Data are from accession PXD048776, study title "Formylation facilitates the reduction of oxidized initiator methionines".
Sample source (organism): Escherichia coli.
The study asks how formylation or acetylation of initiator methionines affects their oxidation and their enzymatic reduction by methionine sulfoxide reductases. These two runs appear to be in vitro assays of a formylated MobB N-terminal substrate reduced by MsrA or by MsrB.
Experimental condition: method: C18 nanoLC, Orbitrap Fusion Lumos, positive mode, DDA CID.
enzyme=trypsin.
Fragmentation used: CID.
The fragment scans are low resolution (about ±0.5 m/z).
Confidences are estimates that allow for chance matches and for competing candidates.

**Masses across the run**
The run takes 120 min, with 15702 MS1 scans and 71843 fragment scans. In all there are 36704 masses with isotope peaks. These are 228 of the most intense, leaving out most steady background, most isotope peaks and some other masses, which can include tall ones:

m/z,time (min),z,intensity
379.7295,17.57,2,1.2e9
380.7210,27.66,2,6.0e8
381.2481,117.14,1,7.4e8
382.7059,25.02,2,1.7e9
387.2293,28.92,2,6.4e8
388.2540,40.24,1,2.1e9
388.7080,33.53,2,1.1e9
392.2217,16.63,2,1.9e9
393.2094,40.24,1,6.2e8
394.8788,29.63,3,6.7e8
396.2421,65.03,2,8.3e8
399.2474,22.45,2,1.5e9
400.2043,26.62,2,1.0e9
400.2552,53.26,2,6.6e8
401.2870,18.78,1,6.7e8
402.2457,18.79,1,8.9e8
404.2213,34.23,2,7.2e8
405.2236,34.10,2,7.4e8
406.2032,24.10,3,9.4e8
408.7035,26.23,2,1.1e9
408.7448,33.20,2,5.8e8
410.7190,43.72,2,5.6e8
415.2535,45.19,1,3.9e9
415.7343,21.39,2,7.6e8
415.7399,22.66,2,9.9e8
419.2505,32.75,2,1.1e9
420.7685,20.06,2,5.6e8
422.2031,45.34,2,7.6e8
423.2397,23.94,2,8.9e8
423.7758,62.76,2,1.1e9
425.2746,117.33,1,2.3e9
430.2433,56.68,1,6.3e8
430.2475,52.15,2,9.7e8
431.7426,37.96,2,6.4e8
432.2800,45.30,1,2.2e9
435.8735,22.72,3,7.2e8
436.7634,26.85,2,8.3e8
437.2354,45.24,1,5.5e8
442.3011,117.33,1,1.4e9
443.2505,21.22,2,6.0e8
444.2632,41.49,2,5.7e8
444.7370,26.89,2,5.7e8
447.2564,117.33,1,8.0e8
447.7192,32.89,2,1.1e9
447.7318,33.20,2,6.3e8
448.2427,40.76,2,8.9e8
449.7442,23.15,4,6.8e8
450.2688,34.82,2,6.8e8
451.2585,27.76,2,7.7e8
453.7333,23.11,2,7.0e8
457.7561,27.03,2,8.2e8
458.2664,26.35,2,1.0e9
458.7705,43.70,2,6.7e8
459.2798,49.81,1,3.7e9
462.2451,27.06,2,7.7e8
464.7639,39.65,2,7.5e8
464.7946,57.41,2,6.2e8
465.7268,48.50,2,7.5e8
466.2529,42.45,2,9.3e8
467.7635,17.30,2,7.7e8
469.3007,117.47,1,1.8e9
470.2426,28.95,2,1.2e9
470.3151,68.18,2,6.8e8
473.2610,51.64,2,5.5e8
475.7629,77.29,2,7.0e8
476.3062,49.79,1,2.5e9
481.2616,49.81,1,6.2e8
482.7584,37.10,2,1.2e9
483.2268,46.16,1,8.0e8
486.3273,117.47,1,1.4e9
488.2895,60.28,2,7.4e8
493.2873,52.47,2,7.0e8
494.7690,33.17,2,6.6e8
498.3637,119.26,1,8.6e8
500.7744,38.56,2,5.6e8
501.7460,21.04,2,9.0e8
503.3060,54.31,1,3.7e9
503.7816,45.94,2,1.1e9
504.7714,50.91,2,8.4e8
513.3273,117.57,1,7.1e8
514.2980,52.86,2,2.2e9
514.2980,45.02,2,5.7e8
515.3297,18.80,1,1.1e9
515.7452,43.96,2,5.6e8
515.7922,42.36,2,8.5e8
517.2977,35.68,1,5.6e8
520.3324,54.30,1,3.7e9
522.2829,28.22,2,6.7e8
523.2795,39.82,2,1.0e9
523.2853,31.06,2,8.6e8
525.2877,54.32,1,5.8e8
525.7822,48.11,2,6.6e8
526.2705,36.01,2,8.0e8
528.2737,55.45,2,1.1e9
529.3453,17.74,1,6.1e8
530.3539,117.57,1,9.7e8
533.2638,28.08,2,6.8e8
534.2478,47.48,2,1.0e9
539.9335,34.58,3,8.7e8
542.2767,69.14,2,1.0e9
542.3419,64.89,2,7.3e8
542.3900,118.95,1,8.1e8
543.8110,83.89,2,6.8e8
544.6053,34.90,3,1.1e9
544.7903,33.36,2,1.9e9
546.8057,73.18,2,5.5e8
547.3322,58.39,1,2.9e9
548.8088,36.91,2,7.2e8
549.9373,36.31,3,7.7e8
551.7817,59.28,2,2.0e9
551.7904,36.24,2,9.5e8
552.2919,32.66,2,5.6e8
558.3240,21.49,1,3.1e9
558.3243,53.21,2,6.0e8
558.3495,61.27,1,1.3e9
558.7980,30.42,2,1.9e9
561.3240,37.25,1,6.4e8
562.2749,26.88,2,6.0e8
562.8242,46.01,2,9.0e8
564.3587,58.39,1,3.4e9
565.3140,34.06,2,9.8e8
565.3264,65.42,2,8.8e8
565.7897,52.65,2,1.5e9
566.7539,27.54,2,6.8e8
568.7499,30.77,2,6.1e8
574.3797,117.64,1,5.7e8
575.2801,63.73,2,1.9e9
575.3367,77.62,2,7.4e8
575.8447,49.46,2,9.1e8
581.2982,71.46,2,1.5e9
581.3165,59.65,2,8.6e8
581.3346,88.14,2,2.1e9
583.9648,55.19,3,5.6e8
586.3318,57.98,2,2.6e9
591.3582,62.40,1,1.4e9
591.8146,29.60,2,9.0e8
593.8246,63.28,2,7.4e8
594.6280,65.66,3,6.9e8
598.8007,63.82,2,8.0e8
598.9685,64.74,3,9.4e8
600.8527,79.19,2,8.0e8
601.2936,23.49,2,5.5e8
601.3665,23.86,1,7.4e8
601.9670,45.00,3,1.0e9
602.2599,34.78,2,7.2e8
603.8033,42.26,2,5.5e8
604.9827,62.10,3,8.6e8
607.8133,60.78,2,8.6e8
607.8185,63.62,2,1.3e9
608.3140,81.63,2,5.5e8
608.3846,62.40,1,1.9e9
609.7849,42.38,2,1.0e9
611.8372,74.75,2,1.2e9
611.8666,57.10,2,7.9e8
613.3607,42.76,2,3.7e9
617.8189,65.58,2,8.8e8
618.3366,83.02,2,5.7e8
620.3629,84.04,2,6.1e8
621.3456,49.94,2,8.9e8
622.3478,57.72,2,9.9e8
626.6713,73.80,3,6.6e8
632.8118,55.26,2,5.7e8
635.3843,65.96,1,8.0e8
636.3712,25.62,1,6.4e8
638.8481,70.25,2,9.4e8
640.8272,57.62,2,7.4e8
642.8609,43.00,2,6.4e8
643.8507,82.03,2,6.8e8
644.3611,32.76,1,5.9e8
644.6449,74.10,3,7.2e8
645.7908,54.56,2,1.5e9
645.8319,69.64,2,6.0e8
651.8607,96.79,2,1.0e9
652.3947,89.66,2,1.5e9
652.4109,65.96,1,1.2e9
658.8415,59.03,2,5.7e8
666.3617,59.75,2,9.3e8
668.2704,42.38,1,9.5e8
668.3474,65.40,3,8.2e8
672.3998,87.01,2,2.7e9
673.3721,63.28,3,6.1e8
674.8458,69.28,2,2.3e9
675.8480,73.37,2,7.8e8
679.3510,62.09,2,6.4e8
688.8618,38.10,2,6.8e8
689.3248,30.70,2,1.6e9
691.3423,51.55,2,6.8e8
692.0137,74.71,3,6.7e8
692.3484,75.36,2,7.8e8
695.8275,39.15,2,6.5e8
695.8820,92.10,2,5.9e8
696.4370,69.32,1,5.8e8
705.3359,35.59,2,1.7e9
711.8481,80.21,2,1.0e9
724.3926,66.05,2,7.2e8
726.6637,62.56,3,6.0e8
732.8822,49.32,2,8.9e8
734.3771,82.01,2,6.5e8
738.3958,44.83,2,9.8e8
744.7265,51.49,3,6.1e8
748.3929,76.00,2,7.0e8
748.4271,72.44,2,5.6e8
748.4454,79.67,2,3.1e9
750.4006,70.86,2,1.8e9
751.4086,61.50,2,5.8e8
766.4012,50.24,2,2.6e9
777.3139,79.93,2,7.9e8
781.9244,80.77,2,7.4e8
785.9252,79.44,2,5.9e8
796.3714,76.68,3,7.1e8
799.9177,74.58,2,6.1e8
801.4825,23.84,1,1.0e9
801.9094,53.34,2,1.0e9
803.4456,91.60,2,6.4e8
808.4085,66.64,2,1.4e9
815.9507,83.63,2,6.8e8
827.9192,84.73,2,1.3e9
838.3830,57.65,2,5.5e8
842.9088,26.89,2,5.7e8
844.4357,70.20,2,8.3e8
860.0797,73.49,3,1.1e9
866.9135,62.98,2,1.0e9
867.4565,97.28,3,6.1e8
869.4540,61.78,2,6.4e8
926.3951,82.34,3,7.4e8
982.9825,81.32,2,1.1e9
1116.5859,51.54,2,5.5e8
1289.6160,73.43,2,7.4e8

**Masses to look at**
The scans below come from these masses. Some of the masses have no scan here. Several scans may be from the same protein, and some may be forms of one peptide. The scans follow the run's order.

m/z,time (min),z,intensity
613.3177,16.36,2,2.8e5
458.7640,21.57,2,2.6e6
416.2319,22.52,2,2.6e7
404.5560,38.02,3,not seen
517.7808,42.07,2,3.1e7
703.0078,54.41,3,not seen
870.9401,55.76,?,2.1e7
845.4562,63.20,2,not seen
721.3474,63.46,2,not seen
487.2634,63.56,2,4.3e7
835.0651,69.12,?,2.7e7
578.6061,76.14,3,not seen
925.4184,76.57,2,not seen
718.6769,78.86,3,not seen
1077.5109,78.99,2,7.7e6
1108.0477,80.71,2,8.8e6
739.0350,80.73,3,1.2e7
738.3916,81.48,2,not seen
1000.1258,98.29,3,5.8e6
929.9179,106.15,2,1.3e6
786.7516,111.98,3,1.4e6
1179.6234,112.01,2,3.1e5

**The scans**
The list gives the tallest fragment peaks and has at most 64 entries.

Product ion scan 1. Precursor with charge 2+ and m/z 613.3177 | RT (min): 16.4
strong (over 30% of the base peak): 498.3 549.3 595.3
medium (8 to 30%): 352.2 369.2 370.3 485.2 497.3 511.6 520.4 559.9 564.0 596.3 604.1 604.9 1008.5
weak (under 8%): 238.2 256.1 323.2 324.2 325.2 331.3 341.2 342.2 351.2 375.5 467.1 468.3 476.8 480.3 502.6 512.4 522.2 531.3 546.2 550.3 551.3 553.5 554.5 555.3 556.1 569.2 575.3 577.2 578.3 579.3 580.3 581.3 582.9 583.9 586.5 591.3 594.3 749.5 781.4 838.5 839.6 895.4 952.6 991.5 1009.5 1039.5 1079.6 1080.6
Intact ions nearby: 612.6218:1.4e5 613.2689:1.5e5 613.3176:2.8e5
Sequence: VSSNGGQQHIAK
How sure: almost certain
Fragment annotation:
* 520.4 = y10^2
* 604.1 = p-18^2
* 370.3 = b4-18
* 564.0 = y11^2
* 485.2 = b6-17
* 1008.5 = b10
* 511.6 = y10-18^2
* 838.5 = y8
* 468.3 = y4
* 1079.6 = b11
* 895.4 = b9
* 1080.6 = b11 M+1
* 1039.5 = y10
* 1009.5 = b10 M+1
* 952.6 = y9
* 781.4 = y7
* 839.6 = y8 M+1
* 256.1 = b3-18
* 331.3 = y3
* 991.5 = b10-17

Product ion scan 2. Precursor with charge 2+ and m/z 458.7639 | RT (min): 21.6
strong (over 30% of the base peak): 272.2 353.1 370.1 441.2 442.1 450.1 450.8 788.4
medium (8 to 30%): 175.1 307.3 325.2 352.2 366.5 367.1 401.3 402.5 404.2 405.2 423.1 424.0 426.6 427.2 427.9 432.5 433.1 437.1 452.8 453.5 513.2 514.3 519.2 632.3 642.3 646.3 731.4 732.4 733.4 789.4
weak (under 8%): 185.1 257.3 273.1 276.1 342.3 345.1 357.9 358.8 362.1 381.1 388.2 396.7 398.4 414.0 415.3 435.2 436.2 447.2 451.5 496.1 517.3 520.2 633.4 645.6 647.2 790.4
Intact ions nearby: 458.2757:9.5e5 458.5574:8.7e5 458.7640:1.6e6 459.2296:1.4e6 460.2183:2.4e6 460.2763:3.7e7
Sequence: KGVLDQTR
How sure: almost certain
Fragment annotation:
* 450.1 = p-18^2
* 788.4 = y7
* 404.2 = y3
* 789.4 = y7 M+1
* 632.3 = y5
* 513.2 = b5
* 519.2 = y4
* 405.2 = y3 M+1
* 731.4 = y6
* 175.1 = y1
* 276.1 = y2
* 398.4 = b4
* 520.2 = y4 M+1
* 633.4 = y5 M+1

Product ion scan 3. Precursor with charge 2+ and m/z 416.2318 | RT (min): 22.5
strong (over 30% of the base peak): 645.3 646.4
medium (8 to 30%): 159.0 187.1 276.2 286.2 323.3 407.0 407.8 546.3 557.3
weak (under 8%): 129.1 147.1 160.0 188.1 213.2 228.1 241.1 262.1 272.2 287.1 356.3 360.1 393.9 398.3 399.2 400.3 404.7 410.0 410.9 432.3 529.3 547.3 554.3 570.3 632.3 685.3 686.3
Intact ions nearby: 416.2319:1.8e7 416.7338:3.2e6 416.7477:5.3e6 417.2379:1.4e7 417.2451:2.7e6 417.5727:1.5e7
Sequence: SVVQGVDK
How sure: highly likely
Fragment annotation:
* 645.3 = y6
* 646.4 = y6 M+1
* 159.0 = a2
* 187.1 = b2
* 546.3 = y5
* 323.3 = y6^2
* 407.0 = p-18^2
* 286.2 = b3
* 262.1 = y2
* 547.3 = y5 M+1
* 685.3 = b7
* 570.3 = b6
* 147.1 = y1
* 686.3 = b7 M+1

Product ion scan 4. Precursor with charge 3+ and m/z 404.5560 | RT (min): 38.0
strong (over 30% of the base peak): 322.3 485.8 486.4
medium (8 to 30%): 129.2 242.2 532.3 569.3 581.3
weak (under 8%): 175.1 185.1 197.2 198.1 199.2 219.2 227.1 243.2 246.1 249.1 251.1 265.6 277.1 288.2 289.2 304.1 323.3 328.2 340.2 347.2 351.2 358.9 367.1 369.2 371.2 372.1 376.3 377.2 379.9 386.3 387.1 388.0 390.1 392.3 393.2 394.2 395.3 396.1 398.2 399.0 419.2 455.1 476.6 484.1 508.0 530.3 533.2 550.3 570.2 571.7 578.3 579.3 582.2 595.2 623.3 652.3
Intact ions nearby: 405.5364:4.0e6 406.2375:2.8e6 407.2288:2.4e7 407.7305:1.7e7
Sequence: IKPDDIHFAR
How sure: almost certain
Fragment annotation:
* 485.8 = y8^2
* 322.3 = y5^2
* 569.3 = b5
* 242.2 = b2
* 393.2 = y3
* 570.2 = b5 M+1
* 175.1 = y1
* 246.1 = y2
* 394.2 = y3 M+1

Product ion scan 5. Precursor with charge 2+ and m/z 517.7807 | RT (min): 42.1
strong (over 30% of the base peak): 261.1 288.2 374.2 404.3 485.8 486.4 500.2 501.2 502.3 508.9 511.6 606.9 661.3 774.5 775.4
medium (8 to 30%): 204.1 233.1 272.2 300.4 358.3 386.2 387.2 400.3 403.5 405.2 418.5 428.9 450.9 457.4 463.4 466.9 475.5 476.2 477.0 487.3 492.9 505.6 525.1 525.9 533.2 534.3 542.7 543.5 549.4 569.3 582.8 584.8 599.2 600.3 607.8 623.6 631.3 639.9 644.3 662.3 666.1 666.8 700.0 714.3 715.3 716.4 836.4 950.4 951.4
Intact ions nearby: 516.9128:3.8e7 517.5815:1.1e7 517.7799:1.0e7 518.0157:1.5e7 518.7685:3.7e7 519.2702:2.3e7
Sequence: M[+15.9949]LLQESIGK
How sure: almost certain
Fragment annotation:
* 774.5 = y7
* 661.3 = y6
* 261.1 = b2
* 374.2 = b3
* 404.3 = y4
* 508.9 = p-18^2
* 775.4 = y7 M+1
* 233.1 = a2
* 533.2 = y5
* 631.3 = b5
* 662.3 = y6 M+1
* 386.2 = y4-18
* 644.3 = y6-17
* 204.1 = y2
* 534.3 = y5 M+1
* 405.2 = y4 M+1

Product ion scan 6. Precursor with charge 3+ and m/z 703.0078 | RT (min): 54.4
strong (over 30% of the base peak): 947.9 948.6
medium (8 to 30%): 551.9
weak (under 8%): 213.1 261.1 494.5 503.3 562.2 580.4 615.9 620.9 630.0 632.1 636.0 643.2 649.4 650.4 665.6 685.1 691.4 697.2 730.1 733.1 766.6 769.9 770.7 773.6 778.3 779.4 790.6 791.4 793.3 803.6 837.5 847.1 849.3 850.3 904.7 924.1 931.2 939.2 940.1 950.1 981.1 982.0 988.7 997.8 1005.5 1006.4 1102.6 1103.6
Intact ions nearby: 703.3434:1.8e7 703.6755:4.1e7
Sequence: LVSDLDGHPAPGVAESWDNK
How sure: almost certain
Fragment annotation:
* 947.9 = y18^2
* 551.9 = b11^2 or y10^2
* 630.0 = b13^2
* 790.6 = y15^2
* 981.1 = b19^2
* 849.3 = y7
* 847.1 = y16^2
* 904.7 = y17^2
* 649.4 = y5
* 924.1 = b18^2
* 636.0 = y12^2
* 778.3 = y6
* 213.1 = b2
* 850.3 = y7 M+1
* 650.4 = y5 M+1
* 779.4 = y6 M+1

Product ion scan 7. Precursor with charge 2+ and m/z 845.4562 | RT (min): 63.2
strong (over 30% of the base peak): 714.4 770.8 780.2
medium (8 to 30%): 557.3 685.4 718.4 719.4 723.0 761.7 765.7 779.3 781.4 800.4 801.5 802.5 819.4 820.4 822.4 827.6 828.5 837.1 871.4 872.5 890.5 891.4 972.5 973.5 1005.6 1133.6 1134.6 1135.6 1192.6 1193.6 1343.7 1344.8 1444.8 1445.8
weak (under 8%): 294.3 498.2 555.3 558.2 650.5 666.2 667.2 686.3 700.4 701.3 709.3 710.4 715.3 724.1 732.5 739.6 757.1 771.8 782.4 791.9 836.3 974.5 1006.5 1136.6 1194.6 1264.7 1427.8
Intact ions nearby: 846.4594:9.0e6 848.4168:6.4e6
Sequence: LLAEAGYTADKPLTIN
How sure: almost certain
Fragment annotation:
* 714.4 = b14-18^2 or b14-17^2
* 723.0 = b14^2
* 718.4 = b7
* 557.3 = y5
* 800.4 = y7
* 972.5 = y9
* 1133.6 = b11
* 872.5 = b9-18
* 685.4 = y6
* 1005.6 = b10
* 871.4 = y8
* 819.4 = b8
* 1135.6 = y10
* 719.4 = b7 M+1
* 1444.8 = b14
* 1343.7 = b13
* 890.5 = b9
* 1192.6 = y11
* 820.4 = b8 M+1
* 1193.6 = y11 M+1
* 701.3 = b7-17
* 1006.5 = b10 M+1
* 732.5 = y14^2
* 558.2 = y5 M+1
* 700.4 = b7-18
* 686.3 = y6 M+1
* 555.3 = b6
* 1136.6 = y10 M+1
* 1427.8 = b14-17
* 498.2 = b5

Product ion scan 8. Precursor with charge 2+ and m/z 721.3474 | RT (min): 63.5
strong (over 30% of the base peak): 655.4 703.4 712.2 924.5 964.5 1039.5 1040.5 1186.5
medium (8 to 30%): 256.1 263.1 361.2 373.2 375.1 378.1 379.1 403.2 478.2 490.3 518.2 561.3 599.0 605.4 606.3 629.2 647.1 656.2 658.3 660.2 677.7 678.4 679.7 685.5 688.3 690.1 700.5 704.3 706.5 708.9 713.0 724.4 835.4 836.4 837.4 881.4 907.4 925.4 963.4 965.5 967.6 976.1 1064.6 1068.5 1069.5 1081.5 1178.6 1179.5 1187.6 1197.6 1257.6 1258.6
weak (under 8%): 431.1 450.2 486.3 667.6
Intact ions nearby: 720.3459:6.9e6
Sequence: SPAFDSIM[+31.9898]AETLK
How sure: highly likely
Fragment annotation:
* 1039.5 = y9
* 712.2 = p-18^2
* 924.5 = y8
* 1186.5 = y10
* 1040.5 = y9 M+1
* 837.4 = y7
* 518.2 = b5
* 925.4 = y8 M+1
* 1257.6 = y11
* 375.1 = a4
* 256.1 = b3
* 724.4 = y6
* 361.2 = y3
* 1081.5 = b10
* 1258.6 = y11 M+1
* 403.2 = b4
* 881.4 = b8
* 561.3 = y5
* 490.3 = y4
* 1187.6 = y10 M+1

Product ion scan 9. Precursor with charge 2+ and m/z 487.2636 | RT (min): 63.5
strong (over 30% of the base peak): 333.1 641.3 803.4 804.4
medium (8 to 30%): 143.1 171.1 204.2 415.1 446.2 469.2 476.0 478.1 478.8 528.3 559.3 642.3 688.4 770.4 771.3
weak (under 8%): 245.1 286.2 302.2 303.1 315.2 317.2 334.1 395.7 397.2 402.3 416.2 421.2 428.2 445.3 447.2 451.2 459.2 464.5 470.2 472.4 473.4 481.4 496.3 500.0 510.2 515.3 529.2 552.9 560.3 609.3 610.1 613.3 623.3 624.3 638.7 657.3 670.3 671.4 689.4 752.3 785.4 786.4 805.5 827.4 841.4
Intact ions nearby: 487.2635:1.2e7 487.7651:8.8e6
Sequence: GIDEILEGK
How sure: almost certain
Fragment annotation:
* 803.4 = y7
* 804.4 = y7 M+1
* 333.1 = y3
* 641.3 = b6
* 770.4 = b7
* 446.2 = y4
* 478.1 = p-18^2
* 528.3 = b5
* 204.2 = y2
* 171.1 = b2
* 559.3 = y5
* 688.4 = y6
* 642.3 = b6 M+1
* 771.3 = b7 M+1
* 143.1 = a2
* 415.1 = b4
* 529.2 = b5 M+1
* 286.2 = b3
* 315.2 = y3-18
* 447.2 = y4 M+1
* 402.3 = y7^2
* 510.2 = b5-18
* 560.3 = y5 M+1
* 689.4 = y6 M+1
* 623.3 = b6-18
* 671.4 = y6-17
* 613.3 = a6
* 670.3 = y6-18
* 827.4 = b8
* 752.3 = b7-18
* 416.2 = b4 M+1

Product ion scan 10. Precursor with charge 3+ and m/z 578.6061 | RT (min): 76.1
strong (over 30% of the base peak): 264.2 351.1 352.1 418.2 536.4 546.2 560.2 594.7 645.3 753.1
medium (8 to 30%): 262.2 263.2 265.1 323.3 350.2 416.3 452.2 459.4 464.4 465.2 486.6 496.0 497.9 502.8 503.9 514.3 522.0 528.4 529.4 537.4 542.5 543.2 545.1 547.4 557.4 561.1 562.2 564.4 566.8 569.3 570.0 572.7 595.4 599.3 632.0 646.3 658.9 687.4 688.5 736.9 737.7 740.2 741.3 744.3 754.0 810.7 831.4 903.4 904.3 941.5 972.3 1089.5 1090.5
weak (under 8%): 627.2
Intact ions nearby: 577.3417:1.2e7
Compared with scan 3, this peptide measures about 902.35 Da heavier. Recurring here: scan 3's y2, y5, y6 and y6^2.
Sequence: SGGM[+15.9949]YDIYSVVQGVDK
How sure: almost certain
Fragment annotation:
* 536.4 = b10-18^2
* 645.3 = y6
* 594.7 = b11^2
* 418.2 = y4
* 546.2 = y5
* 736.9 = b14^2
* 572.7 = p-18^3
* 740.2 = b7
* 497.9 = y9^2
* 1089.5 = b10 or y10-18
* 831.4 = y8
* 972.3 = b9-18
* 903.4 = b8
* 646.3 = y6 M+1
* 658.9 = b12^2
* 262.2 = y2
* 416.3 = y8^2
* 687.4 = b13^2
* 744.3 = y7
* 323.3 = y6^2
* 904.3 = b8 M+1
* 741.3 = b7 M+1
* 452.2 = b8^2
* 627.2 = b6

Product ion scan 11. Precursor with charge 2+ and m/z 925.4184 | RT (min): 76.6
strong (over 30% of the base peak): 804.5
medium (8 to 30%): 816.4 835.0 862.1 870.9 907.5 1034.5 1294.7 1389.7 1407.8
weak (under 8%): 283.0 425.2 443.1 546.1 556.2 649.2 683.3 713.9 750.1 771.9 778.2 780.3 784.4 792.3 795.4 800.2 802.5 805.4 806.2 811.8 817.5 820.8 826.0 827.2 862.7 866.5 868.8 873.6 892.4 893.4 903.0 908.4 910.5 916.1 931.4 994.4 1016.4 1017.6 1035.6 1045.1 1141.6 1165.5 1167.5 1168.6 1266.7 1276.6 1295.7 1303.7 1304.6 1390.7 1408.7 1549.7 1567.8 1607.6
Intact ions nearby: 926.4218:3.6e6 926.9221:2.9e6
Sequence: EIPDEVHVDPYLC[+57.0215]TY
How sure: almost certain
Fragment annotation:
* 804.5 = y13^2
* 816.4 = y6
* 1407.8 = b12
* 835.0 = b14^2
* 1034.5 = b9
* 1389.7 = b12-18
* 1294.7 = b11
* 443.1 = y3
* 1276.6 = b11-18
* 1408.7 = b12 M+1
* 1016.4 = b9-18
* 817.5 = y6 M+1
* 1035.6 = b9 M+1
* 1167.5 = y9
* 1607.6 = y13
* 1567.8 = b13
* 1295.7 = b11 M+1
* 1549.7 = b13-18
* 1390.7 = b12-18 M+1
* 1168.6 = y9 M+1
* 931.4 = y7
* 683.3 = b6
* 1017.6 = b9-18 M+1
* 802.5 = b7-18
* 425.2 = y3-18
* 283.0 = y2

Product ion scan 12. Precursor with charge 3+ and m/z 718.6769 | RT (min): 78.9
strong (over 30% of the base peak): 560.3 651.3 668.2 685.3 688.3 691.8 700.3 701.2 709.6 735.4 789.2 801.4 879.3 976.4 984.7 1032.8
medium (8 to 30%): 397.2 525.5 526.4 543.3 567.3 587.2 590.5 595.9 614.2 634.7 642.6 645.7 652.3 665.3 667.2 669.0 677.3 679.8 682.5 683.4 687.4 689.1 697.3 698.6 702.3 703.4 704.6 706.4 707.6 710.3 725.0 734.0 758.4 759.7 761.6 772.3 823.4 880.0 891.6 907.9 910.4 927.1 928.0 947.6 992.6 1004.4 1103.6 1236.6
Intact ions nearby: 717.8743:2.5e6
Sequence: SVDPNTASPYASYLQYGHIA
How sure: almost certain
Fragment annotation:
* 976.4 = b18^2
* 735.4 = y13^2
* 688.3 = y6
* 685.3 = b7
* 560.3 = y5
* 801.4 = y7
* 691.8 = y12^2
* 668.2 = b13-18^2 or b7-17
* 984.7 = y18^2
* 879.3 = b16^2
* 1032.8 = b19^2
* 907.9 = b17^2
* 772.3 = b8
* 397.2 = y4
* 927.1 = y17^2
* 595.9 = b12^2
* 689.1 = y6 M+1
* 734.0 = b14^2
* 614.2 = b6
* 667.2 = b7-18
* 1103.6 = b11
* 526.4 = y9^2
* 677.3 = b13^2

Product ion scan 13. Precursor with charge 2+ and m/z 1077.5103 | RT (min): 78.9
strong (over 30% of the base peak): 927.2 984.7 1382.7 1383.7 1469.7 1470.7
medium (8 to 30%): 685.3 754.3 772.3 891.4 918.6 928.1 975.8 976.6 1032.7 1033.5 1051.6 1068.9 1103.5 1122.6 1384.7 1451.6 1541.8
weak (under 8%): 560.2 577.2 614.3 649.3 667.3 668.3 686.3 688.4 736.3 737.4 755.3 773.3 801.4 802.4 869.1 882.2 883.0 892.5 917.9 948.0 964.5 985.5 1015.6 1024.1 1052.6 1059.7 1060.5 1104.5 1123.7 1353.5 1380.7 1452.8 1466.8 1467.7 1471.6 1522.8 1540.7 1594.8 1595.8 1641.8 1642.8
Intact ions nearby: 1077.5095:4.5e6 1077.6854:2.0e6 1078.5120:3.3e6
The same neutral mass as scan 12, at another charge and at about the same time. Shared peaks include scan 12's b8, b11, b18^2, y5, y6, y7, y17^2 and y18^2.
Sequence: SVDPNTASPYASYLQYGHIA
How sure: almost certain
Fragment annotation:
* 927.2 = y17^2
* 984.7 = y18^2
* 1382.7 = y12
* 1469.7 = y13
* 1383.7 = y12 M+1
* 1470.7 = y13 M+1
* 1451.6 = y13-18
* 1051.6 = y9
* 772.3 = b8
* 685.3 = b7
* 1033.5 = y9-18
* 754.3 = b8-18
* 1122.6 = y10
* 1541.8 = y14 M+1
* 976.6 = b18^2
* 1103.5 = b11
* 667.3 = b7-18
* 1540.7 = y14
* 1052.6 = y9 M+1
* 801.4 = y7
* 1594.8 = b15
* 964.5 = y8
* 1466.8 = b14
* 560.2 = y5
* 1452.8 = y13-18 M+1
* 688.4 = y6
* 614.3 = b6
* 1595.8 = b15 M+1
* 1467.7 = b14 M+1
* 1642.8 = y15 M+1
* 1641.8 = y15
* 1123.7 = y10 M+1
* 1522.8 = y14-18
* 686.3 = b7 M+1
* 773.3 = b8 M+1
* 1353.5 = b13
* 802.4 = y7 M+1

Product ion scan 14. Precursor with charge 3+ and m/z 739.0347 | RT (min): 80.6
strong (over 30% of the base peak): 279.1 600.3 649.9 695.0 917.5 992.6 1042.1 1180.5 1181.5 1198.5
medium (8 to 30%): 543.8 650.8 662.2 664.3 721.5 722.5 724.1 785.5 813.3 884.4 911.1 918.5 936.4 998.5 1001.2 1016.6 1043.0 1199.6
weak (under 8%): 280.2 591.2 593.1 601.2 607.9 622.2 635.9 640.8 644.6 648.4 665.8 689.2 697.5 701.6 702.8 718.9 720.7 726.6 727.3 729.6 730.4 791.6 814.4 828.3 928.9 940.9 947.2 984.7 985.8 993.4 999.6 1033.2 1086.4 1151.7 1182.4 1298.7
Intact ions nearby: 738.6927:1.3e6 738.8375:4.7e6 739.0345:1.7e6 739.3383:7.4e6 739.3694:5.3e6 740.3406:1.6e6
Sequence: AEQQLDKDSAIVPVYYYVN
How sure: almost certain
Fragment annotation:
* 1042.1 = b18^2
* 649.9 = b12^2
* 917.5 = y7
* 600.3 = b11^2
* 992.6 = b17^2
* 785.5 = a7
* 918.5 = y7 M+1
* 721.5 = y5
* 813.3 = b7
* 998.5 = b9-17 or y8-18
* 911.1 = b16^2
* 1016.6 = y8
* 543.8 = b10^2
* 1298.7 = b12
* 640.8 = b12-18^2
* 1033.2 = b18-18^2
* 1086.4 = b10

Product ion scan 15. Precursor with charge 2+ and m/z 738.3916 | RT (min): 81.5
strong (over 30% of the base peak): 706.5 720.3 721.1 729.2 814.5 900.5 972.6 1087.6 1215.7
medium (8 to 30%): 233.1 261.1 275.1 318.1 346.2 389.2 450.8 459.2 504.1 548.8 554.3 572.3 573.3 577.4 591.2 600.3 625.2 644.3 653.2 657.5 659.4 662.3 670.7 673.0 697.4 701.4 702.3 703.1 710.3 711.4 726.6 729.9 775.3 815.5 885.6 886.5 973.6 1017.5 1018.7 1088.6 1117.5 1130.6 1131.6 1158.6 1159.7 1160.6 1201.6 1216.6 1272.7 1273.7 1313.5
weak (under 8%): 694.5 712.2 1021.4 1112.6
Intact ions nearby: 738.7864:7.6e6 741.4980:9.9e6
Sequence: M[+15.9949]LGADSALEIIAAGK
How sure: almost certain
Fragment annotation:
* 1215.7 = y13
* 1087.6 = y11
* 729.2 = p-18^2
* 972.6 = y10
* 814.5 = y8
* 346.2 = y4
* 701.4 = y7
* 504.1 = b5
* 885.6 = y9
* 1216.6 = y13 M+1
* 1272.7 = b13
* 1130.6 = b11
* 1088.6 = y11 M+1
* 1158.6 = y12
* 459.2 = y5
* 1017.5 = b10
* 1201.6 = b12
* 973.6 = y10 M+1
* 261.1 = b2
* 572.3 = y6
* 554.3 = y6-18
* 702.3 = y7 M+1
* 886.5 = y9 M+1
* 233.1 = a2
* 775.3 = b8
* 662.3 = b7
* 1131.6 = b11 M+1
* 318.1 = b3
* 815.5 = y8 M+1
* 275.1 = y3
* 389.2 = b4
* 1159.7 = y12 M+1
* 1273.7 = b13 M+1
* 591.2 = b6
* 644.3 = b7-18
* 1112.6 = b11-18

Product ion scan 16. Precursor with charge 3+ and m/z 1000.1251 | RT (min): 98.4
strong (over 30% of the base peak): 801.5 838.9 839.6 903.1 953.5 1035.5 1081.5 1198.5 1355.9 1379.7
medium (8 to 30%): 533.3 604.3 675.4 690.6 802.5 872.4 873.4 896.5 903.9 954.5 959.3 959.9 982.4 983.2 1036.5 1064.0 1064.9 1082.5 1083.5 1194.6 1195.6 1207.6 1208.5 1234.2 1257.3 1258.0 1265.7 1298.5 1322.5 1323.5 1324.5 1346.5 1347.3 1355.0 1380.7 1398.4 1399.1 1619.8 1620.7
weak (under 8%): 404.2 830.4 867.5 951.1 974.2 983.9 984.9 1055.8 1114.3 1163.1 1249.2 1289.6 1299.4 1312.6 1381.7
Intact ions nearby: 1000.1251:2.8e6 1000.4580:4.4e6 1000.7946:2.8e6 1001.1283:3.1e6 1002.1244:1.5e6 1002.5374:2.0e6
Sequence: M[+15.9949]AAPVGDDVYGDDPTVNALQDYAAELSGK
How sure: almost certain
Fragment annotation:
* 903.1 = b18^2
* 1081.5 = y10
* 801.5 = b16-18^2
* 838.9 = y16^2
* 1379.7 = y13
* 1035.5 = b10
* 953.5 = y9
* 1355.0 = b26^2 or y26^2
* 1082.5 = y10 M+1
* 1322.5 = b13
* 872.4 = b9
* 954.5 = y9 M+1
* 1194.6 = y11
* 1380.7 = y13 M+1
* 690.6 = y13^2
* 982.4 = y19^2
* 1064.0 = y20^2
* 1323.5 = b13 M+1
* 1398.4 = b27^2
* 1619.8 = b16
* 1257.3 = y24^2
* 604.3 = y6
* 1036.5 = b10 M+1
* 675.4 = y7
* 896.5 = y17^2
* 1620.7 = b16 M+1
* 959.9 = b19^2
* 1265.7 = y12
* 1207.6 = b12
* 873.4 = b9 M+1
* 533.3 = y5
* 1208.5 = b12 M+1
* 1195.6 = y11 M+1
* 867.5 = b17^2
* 404.2 = y4

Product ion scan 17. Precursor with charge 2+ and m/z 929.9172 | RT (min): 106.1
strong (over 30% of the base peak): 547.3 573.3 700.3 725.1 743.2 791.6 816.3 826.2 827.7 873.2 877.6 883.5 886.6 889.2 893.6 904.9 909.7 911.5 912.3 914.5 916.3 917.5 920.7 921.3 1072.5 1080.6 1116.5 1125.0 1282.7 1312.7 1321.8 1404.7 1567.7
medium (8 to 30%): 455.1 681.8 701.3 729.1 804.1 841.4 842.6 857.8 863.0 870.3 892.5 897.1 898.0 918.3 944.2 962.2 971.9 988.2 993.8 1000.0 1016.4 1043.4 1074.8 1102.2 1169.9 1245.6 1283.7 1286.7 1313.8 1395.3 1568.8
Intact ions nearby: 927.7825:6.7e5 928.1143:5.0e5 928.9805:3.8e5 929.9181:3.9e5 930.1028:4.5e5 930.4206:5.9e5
Sequence: WSDGTPVTAQDFVYSW
How sure: highly likely
Fragment annotation:
* 1312.7 = y11
* 920.7 = p-18^2
* 1404.7 = b13
* 1116.5 = y9
* 1567.7 = b14
* 743.2 = b7
* 816.3 = y6
* 547.3 = b5
* 1313.8 = y11 M+1
* 455.1 = y3
* 701.3 = y5
* 1568.8 = b14 M+1
* 1043.4 = b10

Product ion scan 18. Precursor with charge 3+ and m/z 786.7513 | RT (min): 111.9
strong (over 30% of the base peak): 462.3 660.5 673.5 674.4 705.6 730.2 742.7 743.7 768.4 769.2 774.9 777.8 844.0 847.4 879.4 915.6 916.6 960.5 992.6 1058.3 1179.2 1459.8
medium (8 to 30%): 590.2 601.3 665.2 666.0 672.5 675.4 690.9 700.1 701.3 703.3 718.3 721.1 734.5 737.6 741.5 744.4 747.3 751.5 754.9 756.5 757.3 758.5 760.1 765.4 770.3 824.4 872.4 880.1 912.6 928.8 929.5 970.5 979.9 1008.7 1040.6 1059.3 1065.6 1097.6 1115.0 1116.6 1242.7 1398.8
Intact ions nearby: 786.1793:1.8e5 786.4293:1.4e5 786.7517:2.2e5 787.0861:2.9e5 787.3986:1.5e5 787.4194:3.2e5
Sequence: LDTATVASLGEAIGVLEQQSDLK
How sure: almost certain
Fragment annotation:
* 879.4 = y17^2
* 847.4 = y7
* 992.6 = b20^2
* 743.7 = y14^2
* 462.3 = y4
* 960.5 = y8
* 844.0 = y16^2
* 1116.6 = y10
* 718.3 = y6
* 756.5 = b16^2
* 700.1 = b15^2
* 1398.8 = b15
* 672.5 = b7
* 1097.6 = b22-18^2
* 690.9 = b15-18^2
* 601.3 = b6
* 1242.7 = b13
* 979.9 = y19^2
* 590.2 = y5
* 970.5 = y19-18^2
* 872.4 = b9
* 1065.6 = y21^2
* 929.5 = b10

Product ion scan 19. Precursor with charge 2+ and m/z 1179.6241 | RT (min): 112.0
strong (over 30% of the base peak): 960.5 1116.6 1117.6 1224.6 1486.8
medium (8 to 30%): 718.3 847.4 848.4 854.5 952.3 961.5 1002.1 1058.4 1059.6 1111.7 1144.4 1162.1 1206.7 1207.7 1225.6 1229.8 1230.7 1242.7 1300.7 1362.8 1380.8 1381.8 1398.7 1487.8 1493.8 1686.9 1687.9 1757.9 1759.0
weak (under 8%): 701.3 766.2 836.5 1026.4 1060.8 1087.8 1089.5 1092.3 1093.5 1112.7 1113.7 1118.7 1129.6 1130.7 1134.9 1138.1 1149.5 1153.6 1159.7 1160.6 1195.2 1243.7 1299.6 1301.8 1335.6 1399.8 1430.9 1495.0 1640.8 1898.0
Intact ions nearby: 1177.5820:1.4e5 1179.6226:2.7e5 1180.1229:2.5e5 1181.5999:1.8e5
Same neutral mass as scan 18, in a different charge state and at about the same time. Shared peaks include that scan's b13, b15, y6, y7, y8 and y10.
Sequence: LDTATVASLGEAIGVLEQQSDLK
How sure: highly likely
Fragment annotation:
* 1116.6 = y10
* 1117.6 = y10 M+1
* 960.5 = y8
* 1486.8 = y14
* 1224.6 = b13-18
* 847.4 = y7
* 961.5 = y8 M+1
* 1487.8 = y14 M+1
* 1059.6 = y9
* 1242.7 = b13
* 1229.8 = y11
* 1225.6 = b13-18 M+1
* 1300.7 = y12
* 718.3 = y6
* 1380.8 = b15-18
* 1686.9 = y16
* 1398.7 = b15
* 1759.0 = y17 M+1
* 1230.7 = y11 M+1
* 1757.9 = y17
* 1687.9 = y16 M+1
* 1381.8 = b15-18 M+1
* 1493.8 = b16-18
* 854.5 = b9-18
* 848.4 = y7 M+1
* 1129.6 = b12
* 1301.8 = y12 M+1
* 1299.6 = b14
* 1130.7 = b12 M+1
* 1399.8 = b15 M+1
* 1243.7 = b13 M+1
* 701.3 = y6-17
* 1640.8 = b17
* 1495.0 = b16-18 M+1
* 1060.8 = y9 M+1

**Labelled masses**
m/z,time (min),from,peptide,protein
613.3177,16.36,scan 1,VSSNGGQQHIAK,tolB
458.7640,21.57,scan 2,KGVLDQTR,cysN
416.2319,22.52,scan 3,SVVQGVDK,nuoB
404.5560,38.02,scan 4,IKPDDIHFAR,ltaE
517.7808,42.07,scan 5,M[+15.9949]LLQESIGK,nuoB
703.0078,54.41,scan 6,LVSDLDGHPAPGVAESWDNK,oppA
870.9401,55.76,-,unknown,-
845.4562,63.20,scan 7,LLAEAGYTADKPLTIN,oppA
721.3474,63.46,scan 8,SPAFDSIM[+31.9898]AETLK,oppA
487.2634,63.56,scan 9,GIDEILEGK,oppA
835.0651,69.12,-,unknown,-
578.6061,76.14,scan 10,SGGM[+15.9949]YDIYSVVQGVDK,nuoB
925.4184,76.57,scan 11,EIPDEVHVDPYLC[+57.0215]TY,oppA
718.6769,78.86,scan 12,SVDPNTASPYASYLQYGHIA,oppA
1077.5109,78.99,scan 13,SVDPNTASPYASYLQYGHIA,oppA
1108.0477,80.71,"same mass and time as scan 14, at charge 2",AEQQLDKDSAIVPVYYYVN,oppA
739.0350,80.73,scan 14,AEQQLDKDSAIVPVYYYVN,oppA
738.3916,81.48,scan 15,M[+15.9949]LGADSALEIIAAGK,fadB
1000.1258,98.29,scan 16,M[+15.9949]AAPVGDDVYGDDPTVNALQDYAAELSGK,ltaE
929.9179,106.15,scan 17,WSDGTPVTAQDFVYSW,oppA
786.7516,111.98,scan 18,LDTATVASLGEAIGVLEQQSDLK,fadB
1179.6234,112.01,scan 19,LDTATVASLGEAIGVLEQQSDLK,fadB

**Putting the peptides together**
- Scans 3, 5 and 10: 3 peptides of NADH-quinone oxidoreductase subunit B (nuoB, P0AFC9). These scans cover residues 132-147 and 170-178 of its 220 residues.
- Scans 4 and 16: 2 peptides of Low specificity L-threonine aldolase (ltaE, P58319). These scans cover residues 21-49 and 120-129 of its 333 residues.
- Scans 6, 7, 8, 9, 11, 12, 13, 14 and 17: 8 peptides of Periplasmic oligopeptide-binding protein OppA (oppA, P23843). These scans cover residues 74-93, 108-123, 126-154, 285-299, 373-388, 469-481 and 495-513 of its 543 residues.
- Scans 15, 18 and 19: 2 peptides of Fatty acid oxidation complex subunit alpha (fadB, P21177). These scans cover residues 31-53 and 157-171 of its 729 residues.